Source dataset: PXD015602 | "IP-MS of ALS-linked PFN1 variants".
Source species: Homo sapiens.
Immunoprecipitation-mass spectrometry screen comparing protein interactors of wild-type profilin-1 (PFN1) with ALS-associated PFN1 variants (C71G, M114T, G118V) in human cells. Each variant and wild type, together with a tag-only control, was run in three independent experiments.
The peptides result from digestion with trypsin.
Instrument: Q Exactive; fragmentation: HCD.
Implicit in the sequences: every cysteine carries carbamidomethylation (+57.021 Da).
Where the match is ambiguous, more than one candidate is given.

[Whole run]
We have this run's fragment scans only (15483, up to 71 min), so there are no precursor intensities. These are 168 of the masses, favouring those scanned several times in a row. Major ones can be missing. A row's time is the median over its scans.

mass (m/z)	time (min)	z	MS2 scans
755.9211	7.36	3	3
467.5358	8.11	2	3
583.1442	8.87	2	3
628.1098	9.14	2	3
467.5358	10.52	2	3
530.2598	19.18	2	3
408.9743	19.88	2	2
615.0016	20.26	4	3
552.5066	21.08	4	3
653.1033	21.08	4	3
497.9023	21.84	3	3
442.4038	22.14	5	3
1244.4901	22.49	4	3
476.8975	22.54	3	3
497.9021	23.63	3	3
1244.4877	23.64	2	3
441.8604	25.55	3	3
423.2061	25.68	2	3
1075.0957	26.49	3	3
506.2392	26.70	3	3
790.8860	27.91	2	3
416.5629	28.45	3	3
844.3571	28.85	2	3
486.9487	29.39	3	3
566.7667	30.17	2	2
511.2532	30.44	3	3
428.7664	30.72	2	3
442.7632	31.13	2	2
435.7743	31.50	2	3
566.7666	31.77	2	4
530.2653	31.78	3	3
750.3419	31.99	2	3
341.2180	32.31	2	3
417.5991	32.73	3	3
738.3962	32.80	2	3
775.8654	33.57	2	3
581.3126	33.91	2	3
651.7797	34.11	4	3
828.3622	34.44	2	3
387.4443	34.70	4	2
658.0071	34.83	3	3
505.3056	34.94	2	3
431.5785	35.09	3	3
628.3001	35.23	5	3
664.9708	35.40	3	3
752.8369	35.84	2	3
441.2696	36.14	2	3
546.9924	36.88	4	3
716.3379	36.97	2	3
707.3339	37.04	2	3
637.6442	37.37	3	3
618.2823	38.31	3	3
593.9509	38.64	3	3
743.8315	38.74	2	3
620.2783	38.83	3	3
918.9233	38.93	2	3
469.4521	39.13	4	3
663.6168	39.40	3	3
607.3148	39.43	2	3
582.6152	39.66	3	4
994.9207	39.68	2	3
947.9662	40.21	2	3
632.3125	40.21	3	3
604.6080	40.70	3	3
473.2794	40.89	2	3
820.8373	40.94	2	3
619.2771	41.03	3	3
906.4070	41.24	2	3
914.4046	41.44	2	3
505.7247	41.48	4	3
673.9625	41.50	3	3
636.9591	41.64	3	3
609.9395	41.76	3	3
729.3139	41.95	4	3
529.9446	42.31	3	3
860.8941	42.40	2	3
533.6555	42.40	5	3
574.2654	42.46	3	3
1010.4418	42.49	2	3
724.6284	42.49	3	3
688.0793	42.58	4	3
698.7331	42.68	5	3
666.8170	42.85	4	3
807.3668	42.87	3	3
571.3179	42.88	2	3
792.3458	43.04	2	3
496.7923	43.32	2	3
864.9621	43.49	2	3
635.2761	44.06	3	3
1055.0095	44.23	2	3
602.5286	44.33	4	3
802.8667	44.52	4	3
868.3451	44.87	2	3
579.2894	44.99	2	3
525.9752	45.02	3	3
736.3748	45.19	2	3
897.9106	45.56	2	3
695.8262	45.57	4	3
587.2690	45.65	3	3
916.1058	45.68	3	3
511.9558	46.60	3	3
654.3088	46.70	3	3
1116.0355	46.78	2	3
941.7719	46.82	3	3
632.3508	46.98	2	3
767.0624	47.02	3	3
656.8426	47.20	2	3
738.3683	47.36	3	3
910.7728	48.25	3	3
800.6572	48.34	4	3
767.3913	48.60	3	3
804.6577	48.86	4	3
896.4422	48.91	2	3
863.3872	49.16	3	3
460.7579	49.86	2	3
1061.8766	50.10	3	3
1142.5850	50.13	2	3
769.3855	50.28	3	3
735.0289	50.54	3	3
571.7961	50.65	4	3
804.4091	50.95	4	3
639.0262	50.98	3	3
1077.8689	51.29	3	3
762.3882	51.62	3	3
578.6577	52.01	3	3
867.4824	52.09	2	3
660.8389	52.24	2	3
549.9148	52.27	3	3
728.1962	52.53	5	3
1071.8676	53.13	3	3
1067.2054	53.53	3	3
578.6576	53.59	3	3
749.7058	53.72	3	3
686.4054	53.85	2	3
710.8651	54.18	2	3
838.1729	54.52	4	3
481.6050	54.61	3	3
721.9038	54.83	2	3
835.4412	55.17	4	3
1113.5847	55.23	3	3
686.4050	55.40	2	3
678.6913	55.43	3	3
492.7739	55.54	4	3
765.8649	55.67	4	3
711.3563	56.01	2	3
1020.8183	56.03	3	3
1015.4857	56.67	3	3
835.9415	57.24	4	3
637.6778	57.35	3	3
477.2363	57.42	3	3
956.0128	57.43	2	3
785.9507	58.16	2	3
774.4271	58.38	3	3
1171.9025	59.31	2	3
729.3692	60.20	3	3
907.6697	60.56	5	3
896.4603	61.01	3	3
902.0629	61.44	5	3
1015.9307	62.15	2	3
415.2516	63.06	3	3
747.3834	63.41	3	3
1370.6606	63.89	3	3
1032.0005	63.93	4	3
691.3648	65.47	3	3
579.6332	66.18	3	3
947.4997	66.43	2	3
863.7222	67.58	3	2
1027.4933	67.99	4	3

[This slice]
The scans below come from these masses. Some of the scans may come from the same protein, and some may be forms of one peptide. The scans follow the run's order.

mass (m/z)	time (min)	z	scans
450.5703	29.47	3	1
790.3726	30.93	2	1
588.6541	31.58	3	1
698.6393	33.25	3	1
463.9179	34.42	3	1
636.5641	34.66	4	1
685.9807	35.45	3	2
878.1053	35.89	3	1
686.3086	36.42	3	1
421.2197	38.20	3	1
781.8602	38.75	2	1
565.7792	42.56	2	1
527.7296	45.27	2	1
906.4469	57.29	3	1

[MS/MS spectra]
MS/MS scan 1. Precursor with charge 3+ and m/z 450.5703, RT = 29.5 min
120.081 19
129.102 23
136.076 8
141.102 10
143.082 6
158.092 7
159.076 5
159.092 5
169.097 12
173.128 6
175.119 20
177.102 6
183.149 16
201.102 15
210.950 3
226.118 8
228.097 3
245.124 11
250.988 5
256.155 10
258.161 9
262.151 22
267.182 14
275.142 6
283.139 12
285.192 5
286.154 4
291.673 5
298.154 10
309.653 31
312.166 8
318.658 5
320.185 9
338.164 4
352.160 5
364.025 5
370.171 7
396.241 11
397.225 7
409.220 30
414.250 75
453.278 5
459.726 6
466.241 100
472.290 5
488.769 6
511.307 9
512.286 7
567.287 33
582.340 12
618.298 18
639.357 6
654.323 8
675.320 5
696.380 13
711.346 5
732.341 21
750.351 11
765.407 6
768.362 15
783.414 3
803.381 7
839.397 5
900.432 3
Rank 1: KWVPAGGSTGFSR
Certainty: very strong, 99%
Could also be: nothing close
Annotated peaks: 466.241 y4; 414.250 b3; 567.287 y5; 409.220 y3; 262.151 y2; 175.119 y1; 120.081 F immonium; 768.362 y8; 696.380 b7; 283.139 internal PAGG; 169.097 internal PA; 582.340 b5; 750.351 y8-18; 245.124 y2-17; 396.241 b3-18; 141.102 internal PA-28; 298.154 b2-17; 256.155 b4^2; 511.307 b4; 258.161 internal WV-28; 320.185 b6^2; 226.118 internal PAG; 654.323 y6; 397.225 b3-17; 158.092 b2^2; 370.171 internal PAGGS; 639.357 b6; 765.407 b8-18; 459.726 y10-18^2; 275.142 y5-18^2; 159.092 W immonium; 711.346 y7; 839.397 y9; 291.673 b5^2; 159.076 internal TG; 318.658 y6-18^2; 286.154 internal WV; 783.414 b8

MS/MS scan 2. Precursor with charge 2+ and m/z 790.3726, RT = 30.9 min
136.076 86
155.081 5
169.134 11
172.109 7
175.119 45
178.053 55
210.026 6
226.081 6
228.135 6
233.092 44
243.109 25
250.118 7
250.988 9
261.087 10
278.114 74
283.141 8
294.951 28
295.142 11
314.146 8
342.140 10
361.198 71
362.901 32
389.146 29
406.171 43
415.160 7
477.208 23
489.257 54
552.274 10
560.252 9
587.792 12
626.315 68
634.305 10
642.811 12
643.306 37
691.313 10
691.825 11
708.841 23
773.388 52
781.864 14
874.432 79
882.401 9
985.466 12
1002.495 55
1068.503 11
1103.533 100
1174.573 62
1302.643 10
Rank 1: YNQATQTFHQWR
Certainty: very strong, 99%
Could also be: nothing close
Annotated peaks: 1103.533 y8; 136.076 Y immonium; 874.432 y6; 278.114 b2; 361.198 y2; 626.315 y4; 1174.573 y9; 1002.495 y7; 489.257 y3; 773.388 y5; 175.119 y1; 406.171 b3; 643.306 y10-17^2; 389.146 b3-17; 243.109 internal NQ; 477.208 b4; 708.841 y11^2; 781.864 precursor-17^2; 985.466 y7-17; 587.792 y9^2; 642.811 y10-18^2; 1302.643 y10; 261.087 b2-17; 552.274 y8^2; 560.252 b5-18; 314.146 internal NQA; 250.118 a2

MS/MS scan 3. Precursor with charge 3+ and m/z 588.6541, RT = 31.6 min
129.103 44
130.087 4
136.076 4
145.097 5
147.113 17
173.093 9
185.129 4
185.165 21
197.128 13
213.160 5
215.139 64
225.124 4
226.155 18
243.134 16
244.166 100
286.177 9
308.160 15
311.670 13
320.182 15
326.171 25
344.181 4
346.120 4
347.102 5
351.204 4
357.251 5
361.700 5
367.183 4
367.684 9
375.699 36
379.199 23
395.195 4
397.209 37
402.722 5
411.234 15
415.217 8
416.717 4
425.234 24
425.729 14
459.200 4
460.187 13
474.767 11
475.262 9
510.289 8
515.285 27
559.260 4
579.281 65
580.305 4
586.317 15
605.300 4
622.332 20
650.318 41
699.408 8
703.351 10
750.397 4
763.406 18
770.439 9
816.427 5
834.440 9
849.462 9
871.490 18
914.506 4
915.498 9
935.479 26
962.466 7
Rank 1: KIQDHQVVIN[Deamidated]CAIPK
Certainty: very strong, 98%
Could also be: nothing close
Annotated peaks: 244.166 y2; 129.103 y1-18; 375.699 b6^2; 425.234 b7^2; 622.332 b5; 226.155 y2-18; 147.113 y1; 460.187 internal IN[Deamidated]CA; 311.670 b5^2; 474.767 b8^2; 703.351 y6; 849.462 b7; 915.498 y8; 347.102 internal N[Deamidated]CA; 816.427 y7; 357.251 y3; 367.183 b6-17^2; 130.087 y1-17; 580.305 b10-17^2; 605.300 b5-17; 416.717 b7-17^2; 750.397 b6

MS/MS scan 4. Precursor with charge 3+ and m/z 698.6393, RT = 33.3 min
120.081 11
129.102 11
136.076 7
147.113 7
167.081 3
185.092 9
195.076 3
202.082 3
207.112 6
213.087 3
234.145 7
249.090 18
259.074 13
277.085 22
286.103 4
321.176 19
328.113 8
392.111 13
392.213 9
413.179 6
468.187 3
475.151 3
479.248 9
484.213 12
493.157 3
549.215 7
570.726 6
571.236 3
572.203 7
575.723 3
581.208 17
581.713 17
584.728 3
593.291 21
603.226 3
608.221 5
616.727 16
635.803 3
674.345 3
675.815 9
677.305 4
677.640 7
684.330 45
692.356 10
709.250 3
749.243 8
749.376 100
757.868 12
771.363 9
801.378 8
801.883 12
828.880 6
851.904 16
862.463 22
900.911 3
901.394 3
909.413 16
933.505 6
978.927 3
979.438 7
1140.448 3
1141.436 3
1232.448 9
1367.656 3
Rank 1: none found

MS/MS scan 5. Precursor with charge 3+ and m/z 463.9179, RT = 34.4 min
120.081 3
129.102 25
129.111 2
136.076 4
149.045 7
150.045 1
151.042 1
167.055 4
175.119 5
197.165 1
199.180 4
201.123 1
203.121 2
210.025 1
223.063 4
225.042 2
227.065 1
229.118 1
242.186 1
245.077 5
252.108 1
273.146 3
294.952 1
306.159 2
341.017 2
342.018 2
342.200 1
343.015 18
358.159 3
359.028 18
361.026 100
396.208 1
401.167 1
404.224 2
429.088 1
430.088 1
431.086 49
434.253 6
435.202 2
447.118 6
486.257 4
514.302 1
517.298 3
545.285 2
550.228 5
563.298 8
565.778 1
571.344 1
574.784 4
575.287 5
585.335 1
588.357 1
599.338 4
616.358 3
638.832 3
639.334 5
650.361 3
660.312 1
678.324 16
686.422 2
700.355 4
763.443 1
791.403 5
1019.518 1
Rank 1: LKQ[Deamidated]DILDEMRK
Certainty: very strong, 99%
Could also be: nothing close
Annotated peaks: 129.102 y1-18; 678.324 y5; 563.298 y4; 434.253 y3; 791.403 y6; 575.287 y9^2 M+1; 599.338 b5; 486.257 b4; 574.784 y9^2; 273.146 y4-18^2; 638.832 y10^2; 545.285 y4-18; 242.186 b2; 565.778 y9-18^2; 571.344 a5; 1019.518 y8; 396.208 y6^2; 660.312 y5-18

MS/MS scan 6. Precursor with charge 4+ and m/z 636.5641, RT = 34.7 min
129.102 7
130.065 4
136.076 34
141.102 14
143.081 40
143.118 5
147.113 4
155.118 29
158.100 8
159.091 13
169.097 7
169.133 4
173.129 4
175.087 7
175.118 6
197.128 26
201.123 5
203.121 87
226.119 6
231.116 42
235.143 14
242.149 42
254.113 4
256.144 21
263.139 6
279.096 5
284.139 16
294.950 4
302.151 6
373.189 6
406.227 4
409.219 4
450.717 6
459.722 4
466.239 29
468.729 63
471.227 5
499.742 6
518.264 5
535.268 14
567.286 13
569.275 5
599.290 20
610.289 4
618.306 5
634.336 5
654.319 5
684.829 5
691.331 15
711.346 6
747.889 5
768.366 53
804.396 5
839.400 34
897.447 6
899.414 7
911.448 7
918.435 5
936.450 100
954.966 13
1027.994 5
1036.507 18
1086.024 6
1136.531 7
Against scan 1, this peptide measures about 1193.54 Da heavier. Recurring here: that scan's y1, y3, y4, y5, y6, y7, y8 and y9.
Rank 1: AAVMVYDDANKKW[Oxidation]VPAGGSTGFSR
Certainty: very strong, 98%
Could also be: nothing close
Annotated peaks: 936.450 y10; 203.121 internal VM-28; 468.729 y10^2; 768.366 y8; 242.149 b3; 231.116 internal VM; 143.081 b2; 839.400 y9; 136.076 Y immonium; 466.239 y4; 197.128 internal VP; 691.331 y19^3; 141.102 internal PA-28; 235.143 internal VY-28; 159.091 W immonium; 954.966 y18^2; 567.286 y5; 169.097 internal PA; 373.189 b4; 263.139 internal VY; 226.119 internal PAG; 1086.024 y20^2; 711.346 y7; 897.447 y17^2; 175.118 y1; 302.151 internal W[Oxidation]V; 654.319 y6; 918.435 y10-18; 518.264 y11^2; 804.396 b14^2; 279.096 internal YD; 409.219 y3; 610.289 y12-18^2; 459.722 y10-18^2; 169.133 internal VP-28
Likely also present: NRAEQWNVNYVETSAK (3+, m/z 636.98): 147.113 y1; 406.227 y4; 471.227 b4; 535.268 y5; 599.290 b5; 634.336 y6; 899.414 b7; 911.448 y8

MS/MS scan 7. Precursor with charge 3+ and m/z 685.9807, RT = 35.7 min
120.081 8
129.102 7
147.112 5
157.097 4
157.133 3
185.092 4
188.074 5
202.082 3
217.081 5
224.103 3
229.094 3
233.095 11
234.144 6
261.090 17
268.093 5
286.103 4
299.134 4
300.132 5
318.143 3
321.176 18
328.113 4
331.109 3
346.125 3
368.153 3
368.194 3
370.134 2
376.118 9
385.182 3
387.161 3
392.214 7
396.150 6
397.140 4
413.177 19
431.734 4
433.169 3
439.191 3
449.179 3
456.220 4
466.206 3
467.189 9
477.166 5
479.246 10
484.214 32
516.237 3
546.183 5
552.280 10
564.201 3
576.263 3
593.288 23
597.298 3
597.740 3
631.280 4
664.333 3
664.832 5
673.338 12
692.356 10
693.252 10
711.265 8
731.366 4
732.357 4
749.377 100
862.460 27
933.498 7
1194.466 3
Rank 1: MEDTSFPSGGNAIGVNSASSK
Certainty: very strong, 99%
Could also be: nothing close
Annotated peaks: 749.377 y8; 484.214 internal PSGGNA; 862.460 y9; 593.288 y6; 413.177 internal PSGGN; 321.176 y3; 261.090 b2; 673.338 y15^2; 233.095 a2; 693.252 b6-18; 692.356 y7; 479.246 y5; 376.118 b3; 120.081 F immonium; 711.265 b6; 129.102 y1-18; 392.214 y4; 933.498 y10; 234.144 y2; 477.166 b4; 546.183 b5-18; 147.112 y1; 217.081 internal DT; 300.132 internal GGNA; 185.092 internal PS; 328.113 internal EDT-18; 157.097 internal GV; 731.366 y8-18; 732.357 y8-17; 299.134 internal PSGG; 431.734 y9^2; 564.201 b5; 1194.466 b12; 202.082 internal NS; 664.333 y15-18^2; 229.094 internal GGN; 576.263 y6-17; 346.125 internal EDT

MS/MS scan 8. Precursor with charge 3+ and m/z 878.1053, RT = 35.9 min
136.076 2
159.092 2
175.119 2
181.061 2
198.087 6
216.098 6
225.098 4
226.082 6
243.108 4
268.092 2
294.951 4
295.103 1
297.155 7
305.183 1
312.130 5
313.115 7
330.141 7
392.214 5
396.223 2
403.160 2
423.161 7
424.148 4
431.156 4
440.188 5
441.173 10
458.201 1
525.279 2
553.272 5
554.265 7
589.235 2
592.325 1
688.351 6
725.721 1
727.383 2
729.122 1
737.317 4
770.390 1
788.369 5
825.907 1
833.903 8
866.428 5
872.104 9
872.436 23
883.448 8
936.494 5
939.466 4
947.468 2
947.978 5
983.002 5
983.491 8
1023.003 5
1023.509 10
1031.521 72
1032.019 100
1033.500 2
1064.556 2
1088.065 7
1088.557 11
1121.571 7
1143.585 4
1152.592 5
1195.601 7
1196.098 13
Rank 1: QNSQLPAQVQN[Ammonia-loss]GPSQEELEIQRR
Certainty: very weak, 20%
Could also be: QNSQLPAQVQNGPSQ[Ammonia-loss]EELEIQRR [very weak, 5%]; QNSQLPAQVQNGPSQEELEIQ[Ammonia-loss]RR [very weak, 5%]; QNSQLPAQVQ[Ammonia-loss]NGPSQEELEIQRR [very weak, 5%]; anything else [moderate, 65%]
Annotated peaks, taking the likeliest candidate: 1032.019 y18^2 M+1; 1031.521 y18^2; 872.436 precursor-17^3; 1196.098 y21^2 M+1; 1088.557 y19^2 M+1; 1023.509 y18-17^2 M+1; 441.173 b4-17; 872.104 precursor-18^3; 883.448 y15^2; 833.903 y14^2; 1088.065 y19^2; 554.265 b5-17; 330.141 b3; 313.115 b3-17; 297.155 internal PAQ; 1195.601 y21^2; 216.098 internal SQ; 226.082 b2-17; 198.087 internal SQ-18; 440.188 b4-18; 312.130 b3-18; 553.272 b5-18; 1023.003 y18-17^2; 983.002 y17^2; 243.108 b2; 1143.585 y20-17^2; 225.098 b2-18; 175.119 y1; 947.468 y16^2; 396.223 internal PAQV; 458.201 b4

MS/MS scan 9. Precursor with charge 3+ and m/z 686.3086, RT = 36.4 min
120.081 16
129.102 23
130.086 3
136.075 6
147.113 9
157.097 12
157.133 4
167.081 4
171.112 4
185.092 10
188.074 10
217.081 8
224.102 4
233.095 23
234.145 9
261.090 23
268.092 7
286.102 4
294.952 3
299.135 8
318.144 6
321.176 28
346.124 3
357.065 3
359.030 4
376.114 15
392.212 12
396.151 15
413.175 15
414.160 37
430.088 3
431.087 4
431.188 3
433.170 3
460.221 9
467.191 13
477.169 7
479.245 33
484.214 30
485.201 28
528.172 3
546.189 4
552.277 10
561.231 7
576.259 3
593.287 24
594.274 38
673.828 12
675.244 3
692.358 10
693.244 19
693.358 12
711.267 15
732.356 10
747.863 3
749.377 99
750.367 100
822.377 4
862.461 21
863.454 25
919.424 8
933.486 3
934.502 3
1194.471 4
Compared with scan 7, this peptide measures about 0.98 Da heavier. The peaks in common include that scan's y2, y3, y4, y5, y6, y7, y8 and y9. Shifted by that mass, divided by the ion's charge: that scan's y15^2 to 673.828.
Rank 1: MEDTSFPSGGN[Deamidated]AIGVNSASSK
Certainty: strong, 85%
Could also be: anything else [very weak, 15%]
Annotated peaks: 749.377 y8; 414.160 internal PSGGN[Deamidated]; 479.245 y5; 485.201 internal PSGGN[Deamidated]A; 321.176 y3; 593.287 y6; 129.102 y1-18; 233.095 a2; 261.090 b2; 862.461 y9; 120.081 F immonium; 376.114 b3; 711.267 b6; 392.212 y4; 673.828 y15^2; 157.097 internal GV; 692.358 y7; 185.092 internal PS; 732.356 y8-17; 234.145 y2; 147.113 y1; 299.135 internal PSGG; 217.081 internal DT; 477.169 b4; 546.189 b5-18; 167.081 internal PS-18; 171.112 internal IG; 576.259 y6-17; 346.124 internal EDT; 130.086 y1-17

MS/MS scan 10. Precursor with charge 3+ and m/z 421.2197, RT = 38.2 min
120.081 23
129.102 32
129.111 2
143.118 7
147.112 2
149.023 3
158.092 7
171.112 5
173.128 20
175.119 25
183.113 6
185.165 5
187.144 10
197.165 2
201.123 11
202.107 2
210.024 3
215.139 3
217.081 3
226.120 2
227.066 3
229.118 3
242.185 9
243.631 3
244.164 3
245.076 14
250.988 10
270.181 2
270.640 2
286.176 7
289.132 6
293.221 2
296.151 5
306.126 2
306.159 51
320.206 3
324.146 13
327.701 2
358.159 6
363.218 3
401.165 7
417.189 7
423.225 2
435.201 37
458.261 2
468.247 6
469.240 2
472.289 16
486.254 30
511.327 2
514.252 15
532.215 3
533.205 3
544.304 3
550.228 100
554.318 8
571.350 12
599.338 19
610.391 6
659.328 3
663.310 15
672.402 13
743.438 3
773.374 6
Against scan 5, the neutral mass is about 128.09 Da lighter. Shared peaks include that scan's b2, b4 and b5. Moved by the same mass: scan 5's y3 to 306.159 (y2 here), y4 to 435.201 (y3 here), y5 to 550.228 (y4 here), y6 to 663.310 (y5 here).
Rank 1: LKQ[Deamidated]DILDEMR
Certainty: very strong, 98%
Could also be: nothing close
Annotated peaks: 550.228 y4; 306.159 y2; 435.201 y3; 486.254 b4; 175.119 y1; 599.338 b5; 663.310 y5; 245.076 internal Q[Deamidated]D; 201.123 internal DI-28; 242.185 b2; 158.092 y1-17; 417.189 y3-18; 358.159 internal Q[Deamidated]DI; 289.132 y2-17; 468.247 b4-18; 229.118 internal DI; 532.215 y4-18; 243.631 b4^2; 533.205 y4-17; 217.081 internal Q[Deamidated]D-28; 458.261 a4; 129.111 R immonium

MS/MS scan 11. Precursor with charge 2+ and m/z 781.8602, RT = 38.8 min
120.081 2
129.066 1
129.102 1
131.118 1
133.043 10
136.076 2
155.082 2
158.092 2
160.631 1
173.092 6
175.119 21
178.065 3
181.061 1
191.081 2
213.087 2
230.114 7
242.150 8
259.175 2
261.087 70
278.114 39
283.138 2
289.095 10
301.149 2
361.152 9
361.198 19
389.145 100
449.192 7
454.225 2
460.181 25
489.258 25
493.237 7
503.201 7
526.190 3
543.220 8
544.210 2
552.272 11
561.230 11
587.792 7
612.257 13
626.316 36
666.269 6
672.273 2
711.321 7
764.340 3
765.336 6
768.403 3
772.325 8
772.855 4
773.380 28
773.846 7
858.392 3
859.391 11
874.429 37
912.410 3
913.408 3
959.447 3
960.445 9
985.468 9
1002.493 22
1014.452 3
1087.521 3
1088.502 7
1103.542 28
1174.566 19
Rank 1: YNQ[Ammonia-loss]ATQTFHQWR
Certainty: weak, 45%
Could also be: YN[Ammonia-loss]QATQTFHQWR [very weak, 25%]; anything else [very weak, 30%]
Annotated peaks, taking the likeliest candidate: 389.145 b3; 261.087 b2-17; 278.114 b2; 874.429 y6; 626.316 y4; 1103.542 y8; 773.380 y5; 460.181 b4; 489.258 y3; 1002.493 y7; 175.119 y1; 361.198 y2; 1174.566 y9; 561.230 b5; 552.272 y8^2; 361.152 a3; 985.468 y7-17; 772.325 b7-18; 543.220 b5-18; 230.114 internal TQ; 493.237 y7-17^2; 587.792 y9^2; 173.092 internal AT; 772.855 precursor-18^2; 283.138 internal ATQ-18; 158.092 y1-17; 301.149 internal ATQ; 120.081 F immonium; 136.076 Y immonium; 155.082 internal AT-18

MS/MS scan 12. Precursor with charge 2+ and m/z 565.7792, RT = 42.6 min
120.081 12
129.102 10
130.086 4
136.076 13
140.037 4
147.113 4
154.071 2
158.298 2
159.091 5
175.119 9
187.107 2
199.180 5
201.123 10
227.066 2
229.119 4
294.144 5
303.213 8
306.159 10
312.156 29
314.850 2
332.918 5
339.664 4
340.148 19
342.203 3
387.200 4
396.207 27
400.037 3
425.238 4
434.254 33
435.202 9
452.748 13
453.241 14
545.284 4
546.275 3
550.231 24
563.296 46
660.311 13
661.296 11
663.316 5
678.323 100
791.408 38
Against scan 5, the neutral mass is about 259.19 Da lighter. Shared peaks include that scan's y3, y4, y5, y6 and y6^2. Shifted by that mass: scan 5's b4 to 227.066 (b2 here), b5 to 340.148 (b3 here).
Rank 1: [Gln->pyro-Glu]-QDILDEMRK
Certainty: very strong, 99%
Could also be: nothing close
Annotated peaks: 678.323 y5; 563.296 y4; 791.408 y6; 434.254 y3; 312.156 a3; 396.207 y6^2; 340.148 b3; 660.311 y5-18; 452.748 y7^2; 661.296 y5-17; 201.123 internal DI-28; 129.102 y1-18; 303.213 y2; 339.664 y5^2; 229.119 internal DI; 147.113 y1; 545.284 y4-18; 387.200 y6-18^2; 130.086 y1-17; 546.275 y4-17; 342.203 internal DIL; 227.066 b2

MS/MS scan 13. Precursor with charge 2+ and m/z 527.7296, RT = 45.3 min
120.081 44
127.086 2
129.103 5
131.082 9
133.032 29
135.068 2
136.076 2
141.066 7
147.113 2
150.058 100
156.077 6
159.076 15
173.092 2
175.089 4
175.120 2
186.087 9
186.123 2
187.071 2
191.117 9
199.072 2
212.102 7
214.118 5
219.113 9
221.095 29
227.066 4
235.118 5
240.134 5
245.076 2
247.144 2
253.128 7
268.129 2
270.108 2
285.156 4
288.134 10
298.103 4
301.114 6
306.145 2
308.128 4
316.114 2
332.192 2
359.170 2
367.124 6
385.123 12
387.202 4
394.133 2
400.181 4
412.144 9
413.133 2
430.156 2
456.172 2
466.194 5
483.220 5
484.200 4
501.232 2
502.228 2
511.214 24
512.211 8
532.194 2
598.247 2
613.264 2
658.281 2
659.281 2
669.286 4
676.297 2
Rank 1: EDANVFASAM
Certainty: very strong, 99%
Could also be: nothing close
Annotated peaks: 150.058 y1; 120.081 F immonium; 221.095 y2; 511.214 b5-18; 159.076 internal AS; 288.134 internal FAS-18; 412.144 b4-18; 191.117 internal FA-28; 219.113 internal FA; 131.082 internal AS-28; 186.087 internal AN; 141.066 internal AS-18; 301.114 internal DAN; 214.118 internal NV; 308.128 y3; 227.066 b2-18; 285.156 internal ANV; 400.181 internal DANV; 298.103 b3-18; 430.156 b4; 306.145 internal FAS; 186.123 internal NV-28; 245.076 b2; 316.114 b3; 676.297 b6; 413.133 b4-17; 247.144 internal VF; 658.281 b6-18; 187.071 internal DA

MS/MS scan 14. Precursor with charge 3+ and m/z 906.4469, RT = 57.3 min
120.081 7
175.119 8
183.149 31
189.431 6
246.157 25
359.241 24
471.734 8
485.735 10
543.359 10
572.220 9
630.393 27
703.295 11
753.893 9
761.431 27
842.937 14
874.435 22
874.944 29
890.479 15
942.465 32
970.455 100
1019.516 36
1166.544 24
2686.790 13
Rank 1: TDTGRGN[Deamidated]GPLPLGGSGLM[Oxidation]EEMSALLAR
Certainty: strong, 90%
Could also be: nothing close
Annotated peaks: 970.455 b10; 1019.516 y9; 942.465 a10; 874.944 y17^2 M+1; 761.431 y7; 630.393 y6; 246.157 y2; 1166.544 y10; 359.241 y3; 874.435 y17^2; 890.479 y8; 703.295 b7; 485.735 b10^2; 543.359 y5; 175.119 y1

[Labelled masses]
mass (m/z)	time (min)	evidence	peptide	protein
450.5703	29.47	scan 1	KWVPAGGSTGFSR	ENAH
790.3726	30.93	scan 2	YNQATQTFHQWR	ENAH
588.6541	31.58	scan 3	KIQDHQVVIN[Deamidated]CAIPK	ENAH
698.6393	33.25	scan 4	no label	-
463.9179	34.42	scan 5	LKQ[Deamidated]DILDEMRK	ENAH
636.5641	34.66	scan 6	AAVMVYDDANKKW[Oxidation]VPAGGSTGFSR	ENAH
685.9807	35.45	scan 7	MEDTSFPSGGNAIGVNSASSK	ENAH
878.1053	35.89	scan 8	QNSQLPAQVQN[Ammonia-loss]GPSQEELEIQRR (only a guess)	ENAH, if the peptide is right
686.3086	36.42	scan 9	MEDTSFPSGGN[Deamidated]AIGVNSASSK	ENAH
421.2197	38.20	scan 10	LKQ[Deamidated]DILDEMR	ENAH
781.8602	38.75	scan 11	YNQ[Ammonia-loss]ATQTFHQWR (only a guess)	ENAH, if the peptide is right
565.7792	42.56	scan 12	[Gln->pyro-Glu]-QDILDEMRK	ENAH
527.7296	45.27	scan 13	EDANVFASAM	ENAH
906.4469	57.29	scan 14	TDTGRGN[Deamidated]GPLPLGGSGLM[Oxidation]EEMSALLAR	ENAH

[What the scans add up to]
- Scans 1, 2, 3, 5, 6, 7, 9, 10, 12, 13 and 14: 10 peptides of Protein enabled homolog (ENAH, Q8N8S7). These scans cover residues 11-34, 52-66, 70-81, 95-104, 407-454 and 558-568 of its 591 residues. Scans 8 and 11 may belong here too.